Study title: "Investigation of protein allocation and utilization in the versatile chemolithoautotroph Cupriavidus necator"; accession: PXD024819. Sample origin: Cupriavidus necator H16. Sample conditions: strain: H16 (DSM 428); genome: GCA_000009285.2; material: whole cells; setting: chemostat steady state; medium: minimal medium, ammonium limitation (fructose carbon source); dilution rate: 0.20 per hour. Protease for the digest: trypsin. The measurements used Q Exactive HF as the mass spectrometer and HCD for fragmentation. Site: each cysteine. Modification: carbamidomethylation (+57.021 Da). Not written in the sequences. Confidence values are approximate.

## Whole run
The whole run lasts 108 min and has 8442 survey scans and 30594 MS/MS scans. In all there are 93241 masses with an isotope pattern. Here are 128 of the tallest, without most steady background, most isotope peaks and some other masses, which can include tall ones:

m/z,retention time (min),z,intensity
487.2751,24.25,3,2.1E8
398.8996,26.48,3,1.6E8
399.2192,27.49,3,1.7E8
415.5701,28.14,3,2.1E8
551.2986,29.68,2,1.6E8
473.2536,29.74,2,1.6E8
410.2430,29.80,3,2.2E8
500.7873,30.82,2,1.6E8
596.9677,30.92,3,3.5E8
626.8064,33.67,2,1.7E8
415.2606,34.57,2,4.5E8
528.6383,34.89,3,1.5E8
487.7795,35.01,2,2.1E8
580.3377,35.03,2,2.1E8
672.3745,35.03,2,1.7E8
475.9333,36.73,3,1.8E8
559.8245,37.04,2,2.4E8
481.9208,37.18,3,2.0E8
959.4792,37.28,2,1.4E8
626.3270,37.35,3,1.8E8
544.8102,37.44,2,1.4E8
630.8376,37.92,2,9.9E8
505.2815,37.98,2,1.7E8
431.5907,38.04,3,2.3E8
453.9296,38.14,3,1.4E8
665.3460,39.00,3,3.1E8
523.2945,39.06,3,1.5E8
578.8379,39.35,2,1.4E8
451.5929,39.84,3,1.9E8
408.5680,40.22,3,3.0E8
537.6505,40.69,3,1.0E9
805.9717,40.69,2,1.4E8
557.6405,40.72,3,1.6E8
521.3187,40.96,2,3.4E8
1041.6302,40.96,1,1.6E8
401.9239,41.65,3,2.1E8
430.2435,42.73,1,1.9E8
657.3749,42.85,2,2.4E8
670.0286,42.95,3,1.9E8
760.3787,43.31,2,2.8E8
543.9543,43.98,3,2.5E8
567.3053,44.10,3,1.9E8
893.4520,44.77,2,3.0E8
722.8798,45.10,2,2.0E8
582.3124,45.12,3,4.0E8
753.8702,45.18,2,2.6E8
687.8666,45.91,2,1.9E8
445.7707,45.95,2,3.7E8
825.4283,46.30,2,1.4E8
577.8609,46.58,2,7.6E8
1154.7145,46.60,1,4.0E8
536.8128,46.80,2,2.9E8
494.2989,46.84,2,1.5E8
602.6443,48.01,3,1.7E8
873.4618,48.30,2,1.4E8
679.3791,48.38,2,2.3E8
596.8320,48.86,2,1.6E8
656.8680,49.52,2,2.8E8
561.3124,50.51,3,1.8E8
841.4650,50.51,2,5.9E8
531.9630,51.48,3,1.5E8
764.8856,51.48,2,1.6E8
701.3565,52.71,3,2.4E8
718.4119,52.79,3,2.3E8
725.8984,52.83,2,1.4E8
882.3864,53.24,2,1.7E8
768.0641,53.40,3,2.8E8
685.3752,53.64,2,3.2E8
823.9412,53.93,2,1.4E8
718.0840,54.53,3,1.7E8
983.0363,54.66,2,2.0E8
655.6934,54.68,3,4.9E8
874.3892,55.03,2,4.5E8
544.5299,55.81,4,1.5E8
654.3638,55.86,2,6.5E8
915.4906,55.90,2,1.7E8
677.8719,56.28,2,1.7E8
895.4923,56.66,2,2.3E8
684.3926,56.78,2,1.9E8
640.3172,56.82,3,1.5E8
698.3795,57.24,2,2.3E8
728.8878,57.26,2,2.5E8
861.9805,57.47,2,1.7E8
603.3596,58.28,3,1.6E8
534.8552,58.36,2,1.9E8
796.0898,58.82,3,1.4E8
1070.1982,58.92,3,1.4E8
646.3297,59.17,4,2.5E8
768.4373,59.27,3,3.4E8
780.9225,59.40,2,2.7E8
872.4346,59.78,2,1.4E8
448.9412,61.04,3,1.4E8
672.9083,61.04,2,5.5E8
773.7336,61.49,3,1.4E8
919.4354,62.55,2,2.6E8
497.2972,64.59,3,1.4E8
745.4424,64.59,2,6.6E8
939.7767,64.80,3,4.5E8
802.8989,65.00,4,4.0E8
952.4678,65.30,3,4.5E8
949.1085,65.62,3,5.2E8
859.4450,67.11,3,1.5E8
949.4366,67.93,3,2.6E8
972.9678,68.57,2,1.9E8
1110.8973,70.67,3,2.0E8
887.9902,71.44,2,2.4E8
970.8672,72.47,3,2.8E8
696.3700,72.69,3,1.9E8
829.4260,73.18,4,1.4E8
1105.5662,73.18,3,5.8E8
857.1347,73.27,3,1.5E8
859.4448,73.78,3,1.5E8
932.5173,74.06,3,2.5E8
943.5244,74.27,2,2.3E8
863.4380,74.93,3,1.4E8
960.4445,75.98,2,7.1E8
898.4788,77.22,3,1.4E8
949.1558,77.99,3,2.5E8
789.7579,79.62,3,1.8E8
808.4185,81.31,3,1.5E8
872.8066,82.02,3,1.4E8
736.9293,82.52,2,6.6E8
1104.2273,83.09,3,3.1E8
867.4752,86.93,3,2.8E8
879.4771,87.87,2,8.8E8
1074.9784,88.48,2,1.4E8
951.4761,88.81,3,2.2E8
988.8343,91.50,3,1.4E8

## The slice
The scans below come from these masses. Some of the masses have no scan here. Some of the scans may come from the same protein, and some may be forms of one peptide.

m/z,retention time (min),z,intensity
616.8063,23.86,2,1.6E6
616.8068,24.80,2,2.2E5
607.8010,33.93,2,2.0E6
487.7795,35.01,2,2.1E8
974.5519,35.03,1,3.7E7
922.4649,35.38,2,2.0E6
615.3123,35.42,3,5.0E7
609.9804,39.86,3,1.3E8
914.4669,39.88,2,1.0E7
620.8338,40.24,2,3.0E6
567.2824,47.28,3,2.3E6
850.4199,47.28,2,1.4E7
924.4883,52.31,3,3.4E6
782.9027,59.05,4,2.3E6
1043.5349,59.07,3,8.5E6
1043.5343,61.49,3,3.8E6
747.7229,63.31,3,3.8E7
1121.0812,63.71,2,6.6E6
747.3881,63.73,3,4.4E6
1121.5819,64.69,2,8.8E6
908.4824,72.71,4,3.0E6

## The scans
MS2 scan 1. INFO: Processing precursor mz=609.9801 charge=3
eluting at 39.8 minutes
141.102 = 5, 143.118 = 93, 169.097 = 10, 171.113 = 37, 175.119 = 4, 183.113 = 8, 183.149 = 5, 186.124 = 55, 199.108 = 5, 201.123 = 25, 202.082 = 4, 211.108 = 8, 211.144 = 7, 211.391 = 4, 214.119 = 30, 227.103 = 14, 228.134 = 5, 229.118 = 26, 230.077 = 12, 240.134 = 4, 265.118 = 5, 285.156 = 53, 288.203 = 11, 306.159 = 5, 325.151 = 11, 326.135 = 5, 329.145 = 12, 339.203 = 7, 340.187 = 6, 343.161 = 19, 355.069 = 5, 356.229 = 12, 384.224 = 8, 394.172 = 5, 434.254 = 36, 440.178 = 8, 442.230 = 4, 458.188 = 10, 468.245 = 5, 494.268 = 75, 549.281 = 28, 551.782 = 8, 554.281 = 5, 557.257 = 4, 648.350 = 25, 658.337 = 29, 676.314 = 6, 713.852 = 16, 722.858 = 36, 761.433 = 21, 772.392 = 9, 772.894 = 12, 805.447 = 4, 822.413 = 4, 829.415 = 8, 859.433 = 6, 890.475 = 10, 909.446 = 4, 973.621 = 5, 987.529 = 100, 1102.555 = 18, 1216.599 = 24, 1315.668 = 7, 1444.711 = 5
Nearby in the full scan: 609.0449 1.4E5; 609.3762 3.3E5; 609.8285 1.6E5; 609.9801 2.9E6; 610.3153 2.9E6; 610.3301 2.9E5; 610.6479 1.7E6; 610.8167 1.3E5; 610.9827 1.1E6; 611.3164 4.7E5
Rank 1: GLNVEVNDPELVDMRK [confident]
Identified fragments: y8 = 987.529 | a2 = 143.118 | y8++ = 494.268 | NV-CO internal = 186.124 | b3 = 285.156 | b2 = 171.113 | y12++ = 722.858 | y3 = 434.254 | NV internal = 214.119 | y11++ = 658.337 | y4 = 549.281 | VE internal = 229.118 | VE-CO internal = 201.123 | y5 = 648.350 | y10 = 1216.599 | y6 = 761.433 | NVE internal = 343.161 | y9 = 1102.555 | y12-H2O++ = 713.852 | PE internal = 227.103 | VND internal = 329.145 | ND internal = 230.077 | y13++ M+1 = 772.894 | a4 = 356.229 | NVE-H2O internal = 325.151 | EVND internal = 458.188 | y7 = 890.475 | y13++ = 772.392 | VE-H2O internal = 211.108 | y9++ = 551.782 | b4 = 384.224 | y14++ = 829.415 | y11 = 1315.668 | PEL internal = 340.187 | PE-CO internal = 199.108 | LN internal = 228.134 | PELVD internal = 554.281 | y12 = 1444.711 | ND-CO internal = 202.082 | NVEV internal = 442.230

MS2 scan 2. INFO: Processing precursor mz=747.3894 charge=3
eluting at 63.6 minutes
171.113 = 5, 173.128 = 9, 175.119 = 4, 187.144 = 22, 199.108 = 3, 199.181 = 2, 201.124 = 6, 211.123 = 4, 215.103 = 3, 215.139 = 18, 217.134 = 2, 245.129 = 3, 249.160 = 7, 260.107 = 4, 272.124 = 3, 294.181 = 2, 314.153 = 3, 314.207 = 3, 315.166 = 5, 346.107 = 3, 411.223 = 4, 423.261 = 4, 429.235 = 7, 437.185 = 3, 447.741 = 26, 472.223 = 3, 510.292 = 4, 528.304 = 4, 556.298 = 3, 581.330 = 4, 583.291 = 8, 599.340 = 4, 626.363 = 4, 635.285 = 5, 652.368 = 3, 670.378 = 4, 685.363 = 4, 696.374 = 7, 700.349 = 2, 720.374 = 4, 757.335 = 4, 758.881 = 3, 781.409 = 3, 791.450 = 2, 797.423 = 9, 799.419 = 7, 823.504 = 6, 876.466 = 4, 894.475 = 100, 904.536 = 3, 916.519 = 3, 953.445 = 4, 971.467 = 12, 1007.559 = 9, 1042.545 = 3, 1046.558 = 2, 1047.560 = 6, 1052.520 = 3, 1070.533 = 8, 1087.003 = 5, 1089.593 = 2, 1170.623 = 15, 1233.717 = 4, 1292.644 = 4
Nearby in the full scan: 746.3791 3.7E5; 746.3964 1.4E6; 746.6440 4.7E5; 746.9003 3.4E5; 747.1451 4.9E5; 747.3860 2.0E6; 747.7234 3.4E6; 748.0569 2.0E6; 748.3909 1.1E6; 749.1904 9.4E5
Rank 1: TLVDVAAEN(+0.98)GVYIPTLCYLK [probable]
Identified fragments: y7 = 894.475 | y7++ = 447.741 | a2 = 187.144 | b2 = 215.139 | y9 = 1170.623 | b10 = 971.467 | y8 = 1007.559 | y6 = 797.423 | y4 = 583.291 | b11 = 1070.533 | y5 = 696.374 | b4 = 429.235 | b8 = 799.419 | PTLCY internal = 635.285 | VA internal = 171.113 | b6 = 599.340 | b6-H2O = 581.330 | b7 = 670.378 | y3 = 423.261 | b5-H2O = 510.292 | b5 = 528.304 | b4-H2O = 411.223 | y7-H2O = 876.466 | b11-H2O = 1052.520 | AAE internal = 272.124 | LCY internal = 437.185 | PTLC internal = 472.223 | PT internal = 199.108 | b7-H2O = 652.368 | VD internal = 215.103 | a11 = 1042.545 | b8-H2O = 781.409 | b3 = 314.207

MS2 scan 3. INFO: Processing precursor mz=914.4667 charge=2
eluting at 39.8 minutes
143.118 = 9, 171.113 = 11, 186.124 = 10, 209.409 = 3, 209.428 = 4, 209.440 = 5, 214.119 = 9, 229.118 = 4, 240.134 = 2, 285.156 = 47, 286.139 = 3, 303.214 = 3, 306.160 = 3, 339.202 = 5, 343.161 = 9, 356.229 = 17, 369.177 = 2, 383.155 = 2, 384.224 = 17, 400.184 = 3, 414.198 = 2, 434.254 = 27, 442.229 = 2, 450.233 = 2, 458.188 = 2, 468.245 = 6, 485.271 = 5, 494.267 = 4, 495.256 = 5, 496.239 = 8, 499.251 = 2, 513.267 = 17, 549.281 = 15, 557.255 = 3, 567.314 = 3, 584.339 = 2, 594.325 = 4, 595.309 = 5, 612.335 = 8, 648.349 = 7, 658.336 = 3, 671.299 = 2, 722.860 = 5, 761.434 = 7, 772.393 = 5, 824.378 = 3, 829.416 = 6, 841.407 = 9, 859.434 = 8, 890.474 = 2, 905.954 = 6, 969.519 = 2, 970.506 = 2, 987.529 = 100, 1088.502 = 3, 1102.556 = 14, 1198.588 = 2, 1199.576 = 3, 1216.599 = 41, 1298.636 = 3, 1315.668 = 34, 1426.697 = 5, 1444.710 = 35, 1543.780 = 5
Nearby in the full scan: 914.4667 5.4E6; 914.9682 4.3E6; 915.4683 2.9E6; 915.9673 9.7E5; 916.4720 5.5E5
The same neutral mass as scan 1, in a different charge state and at about the same time. Shared peaks include scan 1's y9, y10, y11, y11++, y12, y12++, y13++ and y14++.
Rank 1: GLNVEVNDPELVDMRK [confident]
Identified fragments: y8 = 987.529 | b3 = 285.156 | y10 = 1216.599 | y12 = 1444.710 | y11 = 1315.668 | y3 = 434.254 | a4 = 356.229 | b4 = 384.224 | b5 = 513.267 | y4 = 549.281 | y9 = 1102.556 | b2 = 171.113 | NV-CO internal = 186.124 | a2 = 143.118 | NV internal = 214.119 | NVE internal = 343.161 | b8 = 841.407 | b5-NH3 = 496.239 | b6 = 612.335 | y6 = 761.434 | y5 = 648.349 | precursor-NH3++ = 905.954 | y14++ = 829.416 | y12-H2O = 1426.697 | y13++ = 772.393 | a5 = 485.271 | y13 = 1543.780 | b6-NH3 = 595.309 | y12++ = 722.860 | b5-H2O = 495.256 | VE internal = 229.118 | y8++ = 494.267 | b6-H2O = 594.325 | y11++ = 658.336 | y10-NH3 = 1199.576 | b8-NH3 = 824.378 | y11-NH3 = 1298.636 | y2 = 303.214 | y8-H2O = 969.519 | EVND internal = 458.188 | y8-NH3 = 970.506 | NVEV internal = 442.229 | a6 = 584.339 | y7 = 890.474 | y10-H2O = 1198.588

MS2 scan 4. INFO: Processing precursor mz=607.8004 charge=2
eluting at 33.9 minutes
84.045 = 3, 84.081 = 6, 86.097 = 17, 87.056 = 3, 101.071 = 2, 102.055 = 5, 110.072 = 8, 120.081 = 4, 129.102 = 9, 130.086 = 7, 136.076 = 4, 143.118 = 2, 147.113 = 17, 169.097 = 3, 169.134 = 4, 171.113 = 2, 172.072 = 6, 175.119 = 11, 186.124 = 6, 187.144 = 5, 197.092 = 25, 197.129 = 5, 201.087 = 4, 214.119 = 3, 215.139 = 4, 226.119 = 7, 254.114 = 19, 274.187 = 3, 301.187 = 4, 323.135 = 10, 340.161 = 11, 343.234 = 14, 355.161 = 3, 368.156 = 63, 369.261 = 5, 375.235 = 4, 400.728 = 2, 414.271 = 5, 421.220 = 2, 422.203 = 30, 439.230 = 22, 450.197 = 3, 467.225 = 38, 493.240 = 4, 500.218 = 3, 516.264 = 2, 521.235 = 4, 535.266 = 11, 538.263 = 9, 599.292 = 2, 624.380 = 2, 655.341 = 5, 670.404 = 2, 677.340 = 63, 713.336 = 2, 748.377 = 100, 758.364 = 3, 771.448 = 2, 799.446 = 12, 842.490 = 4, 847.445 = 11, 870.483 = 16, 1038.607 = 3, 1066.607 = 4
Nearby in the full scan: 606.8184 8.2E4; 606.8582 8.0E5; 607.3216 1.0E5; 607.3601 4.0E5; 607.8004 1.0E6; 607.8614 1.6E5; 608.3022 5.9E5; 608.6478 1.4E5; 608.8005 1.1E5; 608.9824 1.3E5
Rank 1: VN(-17.03)GNVAAACTVR [likely] or VNGN(-17.03)VAAACTVR [unlikely]
These differ only in where the modification sits.
Identified fragments (first sequence): y7 = 748.377 | y6 = 677.340 | b4 = 368.156 | b5 = 467.225 | b2 = 197.092 | a5 = 439.230 | b3 = 254.114 | y8 = 847.445 | y1 = 175.119 | y4 = 535.266 | a4 = 340.161 | b6 = 538.263 | a3 = 226.119 | NV-CO internal = 186.124 | GN internal = 172.072 | b6-NH3 = 521.235 | y3 = 375.235 | b5-NH3 = 450.197 | immonium N = 87.056 | NV internal = 214.119 | y2 = 274.187 | a2 = 169.097 | VA-CO internal = 143.118 | precursor-NH3++ = 599.292 | VA internal = 171.113

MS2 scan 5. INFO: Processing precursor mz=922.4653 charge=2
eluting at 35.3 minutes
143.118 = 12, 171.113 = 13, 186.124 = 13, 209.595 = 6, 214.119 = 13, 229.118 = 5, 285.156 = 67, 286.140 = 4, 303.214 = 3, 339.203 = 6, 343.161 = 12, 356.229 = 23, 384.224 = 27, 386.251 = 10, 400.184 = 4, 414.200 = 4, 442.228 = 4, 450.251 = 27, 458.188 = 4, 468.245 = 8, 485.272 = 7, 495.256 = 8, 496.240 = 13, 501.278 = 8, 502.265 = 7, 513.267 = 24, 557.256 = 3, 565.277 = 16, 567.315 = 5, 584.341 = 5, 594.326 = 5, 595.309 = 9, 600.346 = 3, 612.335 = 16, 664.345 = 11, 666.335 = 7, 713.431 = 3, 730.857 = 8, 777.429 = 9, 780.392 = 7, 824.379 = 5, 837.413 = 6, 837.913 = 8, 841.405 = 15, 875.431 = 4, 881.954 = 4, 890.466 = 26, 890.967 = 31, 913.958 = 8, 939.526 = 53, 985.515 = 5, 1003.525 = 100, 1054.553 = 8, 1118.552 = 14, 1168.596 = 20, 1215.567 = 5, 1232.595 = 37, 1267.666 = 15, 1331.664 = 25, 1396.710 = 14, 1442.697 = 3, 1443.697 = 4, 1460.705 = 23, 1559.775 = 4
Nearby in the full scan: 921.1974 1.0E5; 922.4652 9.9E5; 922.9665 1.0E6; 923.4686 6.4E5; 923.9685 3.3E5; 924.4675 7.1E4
Against scan 3, the neutral mass is about 16.00 Da heavier. The peaks in common include scan 3's b2, b3, b4, b5, b6, b8 and y2. Moved by the same mass: that scan's y3 to 450.251, y4 to 565.277, y5 to 664.345, y6 to 777.429, y8 to 1003.525.
Rank 1: GLNVEVNDPELVDM(+15.99)RK [confident]
Identified fragments: y8 = 1003.525 | b3 = 285.156 | y8-CH4SO = 939.526 | y10 = 1232.595 | precursor-CH4SO++ M+1 = 890.967 | y3 = 450.251 | b4 = 384.224 | precursor-CH4SO++ = 890.466 | y11 = 1331.664 | b5 = 513.267 | y12 = 1460.705 | a4 = 356.229 | y10-CH4SO = 1168.596 | b6 = 612.335 | y4 = 565.277 | y11-CH4SO = 1267.666 | b8 = 841.405 | y9 = 1118.552 | y12-CH4SO = 1396.710 | b5-NH3 = 496.240 | b2 = 171.113 | NV-CO internal = 186.124 | NV internal = 214.119 | a2 = 143.118 | NVE internal = 343.161 | y5 = 664.345 | y3-CH4SO = 386.251 | y6 = 777.429 | b6-NH3 = 595.309 | y14++ M+1 = 837.913 | b5-H2O = 495.256 | y9-CH4SO = 1054.553 | y12++ = 730.857 | y4-CH4SO = 501.278 | precursor-NH3++ = 913.958 | y8++ = 502.265 | y11++ = 666.335 | y13++ = 780.392 | a5 = 485.272 | y14++ = 837.413 | b6-H2O = 594.326 | VE internal = 229.118 | a6 = 584.341 | b8-NH3 = 824.379 | y8-H2O = 985.515 | y10-NH3 = 1215.567 | NVEV internal = 442.228 | y13 = 1559.775 | y12-H2O M+1 = 1443.697 | EVND internal = 458.188 | y12-H2O = 1442.697 | y2 = 303.214 | y5-CH4SO = 600.346 | y6-CH4SO = 713.431

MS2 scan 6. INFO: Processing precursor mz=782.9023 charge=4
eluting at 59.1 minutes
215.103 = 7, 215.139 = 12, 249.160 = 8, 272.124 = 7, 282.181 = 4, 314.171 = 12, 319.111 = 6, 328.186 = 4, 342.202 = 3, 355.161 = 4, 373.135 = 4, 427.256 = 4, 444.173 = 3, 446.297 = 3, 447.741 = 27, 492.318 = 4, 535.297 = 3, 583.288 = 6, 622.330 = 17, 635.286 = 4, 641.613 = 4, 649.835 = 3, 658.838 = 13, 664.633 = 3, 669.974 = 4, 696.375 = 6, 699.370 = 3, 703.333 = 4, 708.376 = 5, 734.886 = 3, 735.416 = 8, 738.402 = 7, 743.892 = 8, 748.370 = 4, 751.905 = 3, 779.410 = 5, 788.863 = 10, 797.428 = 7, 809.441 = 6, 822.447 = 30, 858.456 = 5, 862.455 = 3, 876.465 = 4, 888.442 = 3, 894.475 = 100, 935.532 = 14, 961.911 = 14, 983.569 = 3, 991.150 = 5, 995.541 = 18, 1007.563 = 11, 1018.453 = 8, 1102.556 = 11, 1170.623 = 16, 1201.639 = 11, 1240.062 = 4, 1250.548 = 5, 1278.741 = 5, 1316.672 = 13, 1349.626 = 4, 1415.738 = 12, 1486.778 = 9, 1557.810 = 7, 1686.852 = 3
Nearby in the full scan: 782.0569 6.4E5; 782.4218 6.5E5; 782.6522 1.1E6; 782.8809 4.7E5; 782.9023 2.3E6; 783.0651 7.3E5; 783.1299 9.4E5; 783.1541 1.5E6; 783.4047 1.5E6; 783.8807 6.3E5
Rank 1: TLTTEEGRTLVDVAAEN(+0.98)GVYIPTLCYLK at M+1 [probable]
Identified fragments: y7 = 894.475 | y7++ = 447.741 | y9 = 1170.623 | b12 = 1316.672 | b12++ = 658.838 | VDV internal = 314.171 | b13 = 1415.738 | b2 = 215.139 | b11 = 1201.639 | y8 = 1007.563 | b14 = 1486.778 | b14++ = 743.892 | VD internal = 215.103 | y6 = 797.428 | AAE internal = 272.124 | b15 = 1557.810 | y5 = 696.375 | y4 = 583.288 | b13++ = 708.376 | b15++ = 779.410 | PTLCY internal = 635.286 | AEN(+0.98)G internal = 373.135 | LVDV internal = 427.256 | PTLCYL internal = 748.370 | y7-H2O = 876.465 | LVD internal = 328.186 | b14-H2O++ = 734.886 | b8 = 888.442 | b16 = 1686.852 | b12-H2O++ = 649.835 | b13-H2O++ = 699.370

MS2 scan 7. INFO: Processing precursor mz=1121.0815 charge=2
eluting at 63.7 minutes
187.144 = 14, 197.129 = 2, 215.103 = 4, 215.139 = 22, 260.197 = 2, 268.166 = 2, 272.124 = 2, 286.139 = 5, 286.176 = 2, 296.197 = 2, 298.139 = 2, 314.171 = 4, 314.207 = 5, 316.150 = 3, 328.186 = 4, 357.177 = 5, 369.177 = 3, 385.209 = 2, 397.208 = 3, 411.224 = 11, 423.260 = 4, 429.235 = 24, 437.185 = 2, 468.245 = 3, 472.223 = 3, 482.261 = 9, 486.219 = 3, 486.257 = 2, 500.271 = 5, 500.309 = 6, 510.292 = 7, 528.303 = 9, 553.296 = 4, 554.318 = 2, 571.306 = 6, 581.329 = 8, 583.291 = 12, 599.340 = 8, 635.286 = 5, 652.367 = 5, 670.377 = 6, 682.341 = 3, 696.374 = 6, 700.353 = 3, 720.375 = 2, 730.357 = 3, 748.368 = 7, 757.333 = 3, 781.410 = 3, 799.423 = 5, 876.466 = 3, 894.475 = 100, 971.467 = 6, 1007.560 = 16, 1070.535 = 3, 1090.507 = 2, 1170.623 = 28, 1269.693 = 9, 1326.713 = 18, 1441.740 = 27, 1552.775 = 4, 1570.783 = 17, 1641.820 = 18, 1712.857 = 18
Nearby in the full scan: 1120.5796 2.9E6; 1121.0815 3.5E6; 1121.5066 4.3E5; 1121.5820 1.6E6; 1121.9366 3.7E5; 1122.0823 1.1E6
Rank 1: TLVDVAAEN(+0.98)GVYIPTLCYLK at M+1 [probable]
Identified fragments: y7 = 894.475 | y9 = 1170.623 | y12 = 1441.740 | b4 = 429.235 | b2 = 215.139 | y15 = 1712.857 | y14 = 1641.820 | y11 = 1326.713 | y13 = 1570.783 | y8 = 1007.560 | a2 = 187.144 | y4 = 583.291 | b4-H2O = 411.224 | y10 = 1269.693 | b5 = 528.303 | b6 = 599.340 | b6-H2O = 581.329 | PTLCYL internal = 748.368 | b5-H2O = 510.292 | b7 = 670.377 | b10 = 971.467 | a5 = 500.309 | y5 = 696.374 | b7-H2O = 652.367 | b3 = 314.207 | PTLCY internal = 635.286 | DVA internal = 286.139 | DVAA internal = 357.177 | b8 = 799.423 | VD internal = 215.103 | VDV internal = 314.171 | LVD internal = 328.186 | y3 = 423.260 | y13-H2O = 1552.775 | b11 = 1070.535 | PTLC internal = 472.223 | b8-H2O = 781.410 | y7-H2O = 876.466 | VDVA internal = 385.209 | LCY internal = 437.185 | b2-H2O = 197.129 | y2 = 260.197 | AAE internal = 272.124 | b3-H2O = 296.197

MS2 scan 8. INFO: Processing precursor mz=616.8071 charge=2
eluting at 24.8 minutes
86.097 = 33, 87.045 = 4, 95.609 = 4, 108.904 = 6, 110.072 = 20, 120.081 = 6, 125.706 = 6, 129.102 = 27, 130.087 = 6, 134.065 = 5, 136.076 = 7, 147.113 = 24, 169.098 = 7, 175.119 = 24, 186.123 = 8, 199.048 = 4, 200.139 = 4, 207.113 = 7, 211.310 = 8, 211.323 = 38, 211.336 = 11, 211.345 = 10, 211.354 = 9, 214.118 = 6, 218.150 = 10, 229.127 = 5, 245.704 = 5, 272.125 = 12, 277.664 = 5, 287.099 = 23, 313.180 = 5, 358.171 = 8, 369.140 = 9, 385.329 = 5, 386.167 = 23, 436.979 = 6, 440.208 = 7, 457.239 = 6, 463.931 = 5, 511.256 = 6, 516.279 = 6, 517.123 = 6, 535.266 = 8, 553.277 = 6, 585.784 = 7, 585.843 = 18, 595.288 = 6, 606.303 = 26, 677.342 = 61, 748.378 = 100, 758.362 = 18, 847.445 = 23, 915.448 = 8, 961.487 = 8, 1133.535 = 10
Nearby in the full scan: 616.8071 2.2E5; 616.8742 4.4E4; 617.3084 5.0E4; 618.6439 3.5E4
Rank 1: VN(+0.98)GNVAAACTVR [probable]
Identified fragments: y7 = 748.378 | y6 = 677.342 | y5 = 606.303 | y1 = 175.119 | N(+0.98)GN internal = 287.099 | y8 = 847.445 | b4 = 386.167 | b3 = 272.125 | y11 = 1133.535 | b4-NH3 = 369.140 | y9 = 961.487 | NV-CO internal = 186.123 | y4 = 535.266 | a4 = 358.171 | NV internal = 214.118

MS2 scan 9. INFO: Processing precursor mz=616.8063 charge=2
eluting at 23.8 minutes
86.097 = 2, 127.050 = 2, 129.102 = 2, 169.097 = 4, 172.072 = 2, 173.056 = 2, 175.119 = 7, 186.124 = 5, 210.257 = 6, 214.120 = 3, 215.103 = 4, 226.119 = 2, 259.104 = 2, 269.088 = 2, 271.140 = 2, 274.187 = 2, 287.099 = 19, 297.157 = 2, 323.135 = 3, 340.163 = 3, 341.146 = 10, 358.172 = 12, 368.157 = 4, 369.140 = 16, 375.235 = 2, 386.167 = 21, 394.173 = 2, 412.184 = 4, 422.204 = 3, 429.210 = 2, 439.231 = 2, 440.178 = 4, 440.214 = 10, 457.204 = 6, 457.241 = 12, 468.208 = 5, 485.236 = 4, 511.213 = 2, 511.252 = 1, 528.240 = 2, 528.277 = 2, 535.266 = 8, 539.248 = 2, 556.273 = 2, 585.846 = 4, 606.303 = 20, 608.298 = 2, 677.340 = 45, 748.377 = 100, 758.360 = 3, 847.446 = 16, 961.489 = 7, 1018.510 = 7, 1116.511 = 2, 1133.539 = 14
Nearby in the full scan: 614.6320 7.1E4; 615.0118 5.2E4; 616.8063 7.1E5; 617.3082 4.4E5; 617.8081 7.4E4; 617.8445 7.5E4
The same precursor as scan 8. Shared peaks include scan 8's y1, y4, y5, y6, y7, y8, y9 and y11.
Rank 1: VN(+0.98)GNVAAACTVR [confident]
Identified fragments: y7 = 748.377 | y6 = 677.340 | b4 = 386.167 | y5 = 606.303 | N(+0.98)GN internal = 287.099 | y8 = 847.446 | b4-NH3 = 369.140 | y11 = 1133.539 | a4 = 358.172 | a5 = 457.241 | y4 = 535.266 | y1 = 175.119 | y9 = 961.489 | y10 = 1018.510 | b5-NH3 = 468.208 | NV-CO internal = 186.124 | b2 = 215.103 | b5 = 485.236 | b4-H2O = 368.157 | NV internal = 214.120 | y2 = 274.187 | GN internal = 172.072 | y3 = 375.235 | precursor-NH3++ = 608.298 | b6-NH3 = 539.248 | y11-NH3 = 1116.511 | b6 = 556.273 | N(+0.98)G internal = 173.056 | a6 = 528.277 | GNV internal = 271.140

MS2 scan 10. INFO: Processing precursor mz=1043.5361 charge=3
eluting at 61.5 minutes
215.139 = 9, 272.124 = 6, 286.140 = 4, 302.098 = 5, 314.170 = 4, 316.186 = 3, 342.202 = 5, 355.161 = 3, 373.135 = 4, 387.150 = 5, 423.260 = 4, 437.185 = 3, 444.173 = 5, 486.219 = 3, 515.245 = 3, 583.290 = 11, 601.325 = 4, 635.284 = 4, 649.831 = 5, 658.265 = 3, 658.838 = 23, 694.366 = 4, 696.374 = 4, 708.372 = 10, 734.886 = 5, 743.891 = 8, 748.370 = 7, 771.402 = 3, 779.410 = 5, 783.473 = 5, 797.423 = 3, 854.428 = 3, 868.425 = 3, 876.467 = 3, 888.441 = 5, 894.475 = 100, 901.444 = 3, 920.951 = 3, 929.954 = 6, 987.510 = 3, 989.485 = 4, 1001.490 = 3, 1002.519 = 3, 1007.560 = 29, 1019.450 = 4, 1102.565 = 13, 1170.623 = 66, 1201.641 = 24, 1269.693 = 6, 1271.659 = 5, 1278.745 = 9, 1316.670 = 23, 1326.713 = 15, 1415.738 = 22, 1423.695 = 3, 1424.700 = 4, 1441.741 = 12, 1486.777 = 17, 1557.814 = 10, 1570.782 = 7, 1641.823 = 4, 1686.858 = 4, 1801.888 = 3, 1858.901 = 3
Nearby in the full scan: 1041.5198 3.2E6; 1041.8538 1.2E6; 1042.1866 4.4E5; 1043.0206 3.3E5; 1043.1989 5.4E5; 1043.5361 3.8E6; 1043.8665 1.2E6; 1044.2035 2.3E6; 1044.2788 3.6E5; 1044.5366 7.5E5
Rank 1: TLTTEEGRTLVDVAAEN(+0.98)GVYIPTLCYLK at M+1 [probable]
Identified fragments: y7 = 894.475 | y9 = 1170.623 | y8 = 1007.560 | b11 = 1201.641 | b12++ = 658.838 | b12 = 1316.670 | b13 = 1415.738 | b14 = 1486.777 | y11 = 1326.713 | b10 = 1102.565 | y12 = 1441.741 | y4 = 583.290 | b13++ = 708.372 | b15 = 1557.814 | b2 = 215.139 | b14++ = 743.891 | PTLCYL internal = 748.370 | y13 = 1570.782 | y10 = 1269.693 | AAE internal = 272.124 | b18++ = 929.954 | b14-H2O++ = 734.886 | AAEN(+0.98) internal = 387.150 | b8 = 888.441 | b15++ = 779.410 | b12-H2O++ = 649.831 | EN(+0.98)G internal = 302.098 | y5 = 696.374 | DVA internal = 286.140 | y14 = 1641.823 | AEN(+0.98)G internal = 373.135 | PTLCY internal = 635.284 | b16 = 1686.858 | VDV internal = 314.170 | b11++ = 601.325 | y3 = 423.260 | b9 = 989.485 | b18-H2O++ = 920.951 | b18 = 1858.901 | b17 = 1801.888 | y7-H2O = 876.467 | y6 = 797.423 | b3 = 316.186 | b17++ = 901.444 | LCY internal = 437.185

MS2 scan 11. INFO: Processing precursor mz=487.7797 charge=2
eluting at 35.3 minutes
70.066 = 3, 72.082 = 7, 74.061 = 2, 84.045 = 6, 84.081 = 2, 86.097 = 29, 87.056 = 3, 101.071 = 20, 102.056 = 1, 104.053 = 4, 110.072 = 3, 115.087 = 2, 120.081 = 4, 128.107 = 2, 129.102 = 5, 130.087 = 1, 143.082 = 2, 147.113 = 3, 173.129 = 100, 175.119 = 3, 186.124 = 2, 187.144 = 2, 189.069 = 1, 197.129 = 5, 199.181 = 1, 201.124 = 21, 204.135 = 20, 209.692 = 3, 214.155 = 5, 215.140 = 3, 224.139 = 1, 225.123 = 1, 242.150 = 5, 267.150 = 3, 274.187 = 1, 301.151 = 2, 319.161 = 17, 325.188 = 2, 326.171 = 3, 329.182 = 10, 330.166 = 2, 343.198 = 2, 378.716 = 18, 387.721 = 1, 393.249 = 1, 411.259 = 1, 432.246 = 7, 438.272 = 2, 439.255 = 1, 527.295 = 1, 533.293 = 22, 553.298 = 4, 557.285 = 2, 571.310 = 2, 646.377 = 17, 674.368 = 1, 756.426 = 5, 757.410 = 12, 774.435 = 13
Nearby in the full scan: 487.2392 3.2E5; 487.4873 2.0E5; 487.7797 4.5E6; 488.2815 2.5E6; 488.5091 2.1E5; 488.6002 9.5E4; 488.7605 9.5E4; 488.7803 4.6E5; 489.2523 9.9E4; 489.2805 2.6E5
Rank 1: SIQITIDGK [confident]
Identified fragments: a2 = 173.129 | immonium L/I = 86.097 | y5 = 533.293 | b2 = 201.124 | immonium Q = 101.071 | y2 = 204.135 | y7-H2O++ = 378.716 | y3 = 319.161 | y6 = 646.377 | y7 = 774.435 | y7-NH3 = 757.410 | b3 = 329.182 | y4 = 432.246 | immonium Q-NH3 = 84.045 | IQ internal = 242.150 | y1-H2O = 129.102 | IQ-CO internal = 214.155 | y7-H2O = 756.426 | IT-H2O internal = 197.129 | y5++ = 267.150 | y1 = 147.113 | IT internal = 215.140 | IT-CO internal = 187.144 | immonium T = 74.061 | immonium K-NH3 = 84.081 | QIT-H2O internal = 325.188 | QIT internal = 343.198 | TID internal = 330.166 | y2-H2O = 186.124 | y3-H2O = 301.151 | y1-NH3 = 130.087 | y7++ = 387.721

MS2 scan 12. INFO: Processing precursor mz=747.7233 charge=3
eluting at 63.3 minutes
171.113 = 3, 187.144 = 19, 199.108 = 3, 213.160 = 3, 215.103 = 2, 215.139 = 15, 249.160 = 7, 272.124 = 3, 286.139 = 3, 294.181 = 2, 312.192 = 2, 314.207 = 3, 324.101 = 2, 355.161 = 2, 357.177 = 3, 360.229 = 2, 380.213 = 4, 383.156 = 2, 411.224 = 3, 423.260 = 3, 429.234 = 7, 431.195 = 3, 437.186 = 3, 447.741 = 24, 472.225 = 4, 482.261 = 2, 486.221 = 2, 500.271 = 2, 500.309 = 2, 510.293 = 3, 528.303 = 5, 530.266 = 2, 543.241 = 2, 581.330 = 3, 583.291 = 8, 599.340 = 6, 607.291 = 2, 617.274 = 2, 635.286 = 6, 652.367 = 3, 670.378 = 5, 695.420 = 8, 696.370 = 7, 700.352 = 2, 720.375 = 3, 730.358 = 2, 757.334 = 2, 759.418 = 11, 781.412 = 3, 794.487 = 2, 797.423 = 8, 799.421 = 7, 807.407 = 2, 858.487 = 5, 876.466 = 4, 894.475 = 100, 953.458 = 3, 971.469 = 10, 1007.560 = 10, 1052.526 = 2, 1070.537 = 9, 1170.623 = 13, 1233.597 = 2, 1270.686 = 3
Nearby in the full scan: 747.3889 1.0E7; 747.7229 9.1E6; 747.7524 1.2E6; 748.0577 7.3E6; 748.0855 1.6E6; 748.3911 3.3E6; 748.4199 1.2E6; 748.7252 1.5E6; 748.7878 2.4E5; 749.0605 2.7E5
Rank 1: TLVDVAAEN(+0.98)GVYIPTLCYLK at M+1 [probable]
Identified fragments: y7 = 894.475 | y7++ = 447.741 | a2 = 187.144 | b2 = 215.139 | y9 = 1170.623 | b10 = 971.469 | y8 = 1007.560 | b11 = 1070.537 | y6 = 797.423 | y4 = 583.291 | b4 = 429.234 | y5 = 696.370 | b8 = 799.421 | b6 = 599.340 | PTLCY internal = 635.286 | b7 = 670.378 | b5 = 528.303 | PTLC internal = 472.225 | y7-H2O = 876.466 | b4-H2O = 411.224 | b10-H2O = 953.458 | LCY internal = 437.186 | b6-H2O = 581.330 | b7-H2O = 652.367 | b5-H2O = 510.293 | DVA internal = 286.139 | y3 = 423.260 | VA internal = 171.113 | b8-H2O = 781.412 | LV internal = 213.160 | PT internal = 199.108 | DVAA internal = 357.177 | AAE internal = 272.124 | b3 = 314.207 | b12 = 1233.597 | b11-H2O = 1052.526 | IPT-H2O internal = 294.181 | IPT internal = 312.192 | VD internal = 215.103 | CY internal = 324.101 | a5 = 500.309

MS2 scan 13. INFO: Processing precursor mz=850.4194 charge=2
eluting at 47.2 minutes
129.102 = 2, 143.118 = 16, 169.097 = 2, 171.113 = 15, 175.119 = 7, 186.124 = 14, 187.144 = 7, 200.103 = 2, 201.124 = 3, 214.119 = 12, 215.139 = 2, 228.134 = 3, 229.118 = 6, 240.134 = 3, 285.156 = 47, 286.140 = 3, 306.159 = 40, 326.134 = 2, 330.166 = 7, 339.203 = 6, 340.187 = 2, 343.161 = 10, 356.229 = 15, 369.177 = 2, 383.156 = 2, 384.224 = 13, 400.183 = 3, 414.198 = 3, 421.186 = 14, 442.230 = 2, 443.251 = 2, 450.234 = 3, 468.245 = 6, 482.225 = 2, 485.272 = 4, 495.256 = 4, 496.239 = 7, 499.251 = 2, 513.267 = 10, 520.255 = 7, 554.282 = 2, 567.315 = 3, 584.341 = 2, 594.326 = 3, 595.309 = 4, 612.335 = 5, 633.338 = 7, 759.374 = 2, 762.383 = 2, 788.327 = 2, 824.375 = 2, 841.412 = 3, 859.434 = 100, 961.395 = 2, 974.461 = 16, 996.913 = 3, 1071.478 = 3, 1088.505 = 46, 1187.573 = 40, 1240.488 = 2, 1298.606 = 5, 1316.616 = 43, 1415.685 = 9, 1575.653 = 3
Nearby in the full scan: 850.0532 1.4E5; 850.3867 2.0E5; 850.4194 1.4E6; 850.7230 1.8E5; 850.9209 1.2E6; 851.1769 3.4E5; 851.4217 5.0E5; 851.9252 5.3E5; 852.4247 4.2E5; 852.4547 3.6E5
Compared with scan 1, this peptide measures about 128.09 Da lighter. Recurring here: scan 1's b2, b3 and b4. Moved by the same mass: scan 1's y3 to 306.159 (y2 here), y4 to 421.186 (y3 here), y5 to 520.255 (y4 here), y6 to 633.338 (y5 here), y7 to 762.383 (y6 here).
Rank 1: GLNVEVNDPELVDMR [confident]
Identified fragments: y7 = 859.434 | b3 = 285.156 | y9 = 1088.505 | y11 = 1316.616 | y2 = 306.159 | y10 = 1187.573 | y8 = 974.461 | a2 = 143.118 | b2 = 171.113 | a4 = 356.229 | NV-CO internal = 186.124 | y3 = 421.186 | b4 = 384.224 | NV internal = 214.119 | b5 = 513.267 | NVE internal = 343.161 | y12 = 1415.685 | b5-NH3 = 496.239 | y1 = 175.119 | y5 = 633.338 | y4 = 520.255 | VE internal = 229.118 | b6 = 612.335 | y11-H2O = 1298.606 | a5 = 485.272 | b5-H2O = 495.256 | b6-NH3 = 595.309 | b8 = 841.412 | b6-H2O = 594.326 | VE-CO internal = 201.124 | LN internal = 228.134 | y9-NH3 = 1071.478 | b8-NH3 = 824.375 | a6 = 584.341 | NVEV internal = 442.230 | PEL internal = 340.187 | y6 = 762.383 | PELVD internal = 554.282

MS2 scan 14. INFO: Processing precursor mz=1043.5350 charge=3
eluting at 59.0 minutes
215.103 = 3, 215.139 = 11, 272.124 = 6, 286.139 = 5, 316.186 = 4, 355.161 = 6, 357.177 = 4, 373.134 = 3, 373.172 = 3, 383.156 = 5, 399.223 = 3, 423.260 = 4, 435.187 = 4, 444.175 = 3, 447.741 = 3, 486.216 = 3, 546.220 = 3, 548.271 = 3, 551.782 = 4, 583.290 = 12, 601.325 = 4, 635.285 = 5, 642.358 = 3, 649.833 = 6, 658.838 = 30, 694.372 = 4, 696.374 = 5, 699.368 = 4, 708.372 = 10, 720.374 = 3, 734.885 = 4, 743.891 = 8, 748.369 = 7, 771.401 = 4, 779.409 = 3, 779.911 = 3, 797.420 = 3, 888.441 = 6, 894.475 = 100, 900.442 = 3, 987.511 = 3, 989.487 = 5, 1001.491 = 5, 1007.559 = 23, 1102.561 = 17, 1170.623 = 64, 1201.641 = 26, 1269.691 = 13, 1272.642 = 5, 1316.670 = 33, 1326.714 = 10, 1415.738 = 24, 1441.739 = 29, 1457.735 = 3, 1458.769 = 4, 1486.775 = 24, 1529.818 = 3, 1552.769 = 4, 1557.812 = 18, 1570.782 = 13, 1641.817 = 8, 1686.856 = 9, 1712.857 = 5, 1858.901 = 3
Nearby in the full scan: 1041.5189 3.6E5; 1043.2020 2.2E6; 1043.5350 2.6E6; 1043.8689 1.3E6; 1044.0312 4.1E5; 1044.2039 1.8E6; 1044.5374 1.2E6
Rank 1: TLTTEEGRTLVDVAAEN(+0.98)GVYIPTLCYLK at M+1 [probable]
Identified fragments: y7 = 894.475 | y9 = 1170.623 | b12 = 1316.670 | b12++ = 658.838 | y12 = 1441.739 | b11 = 1201.641 | b13 = 1415.738 | b14 = 1486.775 | y8 = 1007.559 | b15 = 1557.812 | y13 = 1570.782 | y10 = 1269.691 | y4 = 583.290 | b2 = 215.139 | b13++ = 708.372 | y11 = 1326.714 | b16 = 1686.856 | y14 = 1641.817 | b14++ = 743.891 | PTLCYL internal = 748.369 | AAE internal = 272.124 | b12-H2O++ = 649.833 | b8 = 888.441 | y15 = 1712.857 | b9 = 989.487 | PTLCY internal = 635.285 | y5 = 696.374 | DVA internal = 286.139 | b14-H2O++ = 734.885 | b13-H2O++ = 699.368 | b11++ = 601.325 | b3 = 316.186 | N(+0.98)GVY internal = 435.187 | y13-H2O = 1552.769 | DVAA internal = 357.177 | y3 = 423.260 | b15++ M+1 = 779.911 | y7++ = 447.741 | VD internal = 215.103 | a15 = 1529.818 | b15++ = 779.409 | b18 = 1858.901 | AEN(+0.98)G internal = 373.134 | b4-H2O = 399.223 | y6 = 797.420

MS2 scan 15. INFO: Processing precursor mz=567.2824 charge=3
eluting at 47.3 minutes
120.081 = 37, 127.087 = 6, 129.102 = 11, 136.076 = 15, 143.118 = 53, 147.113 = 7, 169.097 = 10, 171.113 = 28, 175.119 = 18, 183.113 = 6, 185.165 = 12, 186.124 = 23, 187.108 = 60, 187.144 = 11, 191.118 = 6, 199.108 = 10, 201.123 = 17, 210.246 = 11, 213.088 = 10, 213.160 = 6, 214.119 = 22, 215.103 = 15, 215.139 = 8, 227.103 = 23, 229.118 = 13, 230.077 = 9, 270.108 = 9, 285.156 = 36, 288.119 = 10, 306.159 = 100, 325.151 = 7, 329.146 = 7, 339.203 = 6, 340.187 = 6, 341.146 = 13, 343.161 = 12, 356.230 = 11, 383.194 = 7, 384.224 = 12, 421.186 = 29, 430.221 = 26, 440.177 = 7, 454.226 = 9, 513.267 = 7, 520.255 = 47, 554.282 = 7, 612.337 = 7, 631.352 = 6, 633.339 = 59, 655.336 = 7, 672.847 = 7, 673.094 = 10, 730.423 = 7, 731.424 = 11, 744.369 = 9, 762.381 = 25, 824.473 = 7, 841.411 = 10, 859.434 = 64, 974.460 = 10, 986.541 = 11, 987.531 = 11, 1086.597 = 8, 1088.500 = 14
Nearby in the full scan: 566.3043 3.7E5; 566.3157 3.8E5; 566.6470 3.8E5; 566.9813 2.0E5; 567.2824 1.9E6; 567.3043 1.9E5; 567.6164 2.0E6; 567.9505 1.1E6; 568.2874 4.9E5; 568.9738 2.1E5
Same neutral mass as scan 13, at another charge and at about the same time. Recurring here: that scan's y2, y3, y4, y5, y6, y7, y8 and y9.
Rank 1: GLNVEVNDPELVDMR [confident]
Identified fragments: y2 = 306.159 | y7 = 859.434 | VD-CO internal = 187.108 | y5 = 633.339 | a2 = 143.118 | y4 = 520.255 | b3 = 285.156 | y3 = 421.186 | b2 = 171.113 | y7++ = 430.221 | y6 = 762.381 | NV-CO internal = 186.124 | PE internal = 227.103 | NV internal = 214.119 | y1 = 175.119 | VE-CO internal = 201.123 | VD internal = 215.103 | y9 = 1088.500 | VE internal = 229.118 | LV-CO internal = 185.165 | b4 = 384.224 | NVE internal = 343.161 | a4 = 356.230 | y8 = 974.460 | PE-CO internal = 199.108 | b8 = 841.411 | DP internal = 213.088 | y6-H2O = 744.369 | ND internal = 230.077 | b5 = 513.267 | b6 = 612.337 | VND internal = 329.146 | PELVD internal = 554.282 | NVE-H2O internal = 325.151 | LV internal = 213.160 | PEL internal = 340.187

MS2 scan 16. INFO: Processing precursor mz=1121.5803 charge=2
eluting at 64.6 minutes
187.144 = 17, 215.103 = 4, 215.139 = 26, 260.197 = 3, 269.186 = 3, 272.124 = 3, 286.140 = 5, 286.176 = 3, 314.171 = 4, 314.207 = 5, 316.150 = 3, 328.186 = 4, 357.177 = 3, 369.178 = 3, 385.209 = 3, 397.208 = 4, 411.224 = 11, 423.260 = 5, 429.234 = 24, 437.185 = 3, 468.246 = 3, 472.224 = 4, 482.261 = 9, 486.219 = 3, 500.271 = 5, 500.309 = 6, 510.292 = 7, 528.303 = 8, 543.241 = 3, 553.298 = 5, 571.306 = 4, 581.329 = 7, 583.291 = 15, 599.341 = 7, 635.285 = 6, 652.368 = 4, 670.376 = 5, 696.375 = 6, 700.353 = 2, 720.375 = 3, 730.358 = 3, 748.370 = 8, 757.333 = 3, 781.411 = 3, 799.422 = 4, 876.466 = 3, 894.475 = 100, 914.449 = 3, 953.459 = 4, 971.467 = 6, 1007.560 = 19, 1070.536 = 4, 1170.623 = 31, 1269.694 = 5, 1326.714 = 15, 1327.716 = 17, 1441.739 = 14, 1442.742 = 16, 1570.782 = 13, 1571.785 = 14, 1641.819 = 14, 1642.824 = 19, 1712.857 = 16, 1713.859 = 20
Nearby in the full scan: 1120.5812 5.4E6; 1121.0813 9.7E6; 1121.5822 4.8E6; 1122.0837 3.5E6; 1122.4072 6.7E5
Rank 1: TLVDVAAEN(+0.98)GVYIPTLCYLK at M+2 [probable]
Identified fragments: y7 = 894.475 | y9 = 1170.623 | b2 = 215.139 | b4 = 429.234 | y15 M+1 = 1713.859 | y14 M+1 = 1642.824 | y8 = 1007.560 | a2 = 187.144 | y11 M+1 = 1327.716 | y12 M+1 = 1442.742 | y15 = 1712.857 | y4 = 583.291 | y11 = 1326.714 | y13 M+1 = 1571.785 | y12 = 1441.739 | y14 = 1641.819 | y13 = 1570.782 | b4-H2O = 411.224 | PTLCYL internal = 748.370 | b5 = 528.303 | b5-H2O = 510.292 | b6-H2O = 581.329 | b6 = 599.341 | y5 = 696.375 | b10 = 971.467 | PTLCY internal = 635.285 | a5 = 500.309 | b3 = 314.207 | y3 = 423.260 | DVA internal = 286.140 | y10 = 1269.694 | b7 = 670.376 | LVD internal = 328.186 | b7-H2O = 652.368 | b11 = 1070.536 | VD internal = 215.103 | b10-H2O = 953.459 | PTLC internal = 472.224 | b8 = 799.422 | VDV internal = 314.171 | DVAA internal = 357.177 | y7-H2O = 876.466 | AAE internal = 272.124 | VDVA internal = 385.209 | LCY internal = 437.185 | b9 = 914.449 | y2 = 260.197 | b8-H2O = 781.411

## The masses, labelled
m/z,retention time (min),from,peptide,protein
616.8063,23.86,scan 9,VN(+0.98)GNVAAACTVR,hoxU
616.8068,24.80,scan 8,VN(+0.98)GNVAAACTVR,hoxU
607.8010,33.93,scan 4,VN(-17.03)GNVAAACTVR (uncertain),"hoxU, if the peptide is right"
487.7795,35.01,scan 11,SIQITIDGK,hoxU
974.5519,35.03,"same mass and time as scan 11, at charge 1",SIQITIDGK,hoxU
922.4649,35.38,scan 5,GLNVEVNDPELVDM(+15.99)RK,hoxU
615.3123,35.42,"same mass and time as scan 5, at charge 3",GLNVEVNDPELVDM(+15.99)RK,hoxU
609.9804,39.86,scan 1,GLNVEVNDPELVDMRK,hoxU
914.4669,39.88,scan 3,GLNVEVNDPELVDMRK,hoxU
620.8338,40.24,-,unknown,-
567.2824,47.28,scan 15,GLNVEVNDPELVDMR,hoxU
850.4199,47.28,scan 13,GLNVEVNDPELVDMR,hoxU
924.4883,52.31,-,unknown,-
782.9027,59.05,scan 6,TLTTEEGRTLVDVAAEN(+0.98)GVYIPTLCYLK at M+1,hoxU
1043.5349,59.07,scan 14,TLTTEEGRTLVDVAAEN(+0.98)GVYIPTLCYLK at M+1,hoxU
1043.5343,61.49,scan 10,TLTTEEGRTLVDVAAEN(+0.98)GVYIPTLCYLK at M+1,hoxU
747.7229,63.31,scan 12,TLVDVAAEN(+0.98)GVYIPTLCYLK at M+1,hoxU
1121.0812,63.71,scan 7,TLVDVAAEN(+0.98)GVYIPTLCYLK at M+1,hoxU
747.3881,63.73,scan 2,TLVDVAAEN(+0.98)GVYIPTLCYLK,hoxU
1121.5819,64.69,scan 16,TLVDVAAEN(+0.98)GVYIPTLCYLK at M+2,hoxU
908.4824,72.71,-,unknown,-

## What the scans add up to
- Scans 1, 2, 3, 5, 6, 7, 8, 9, 10, 11, 12, 13, 14, 15 and 16: 6 peptides of NAD-reducing hydrogenase HoxS subunit gamma (hoxU, P22318). These scans cover residues 2-38, 53-64 and 68-83 of its 234 residues. Scan 4 may belong here too.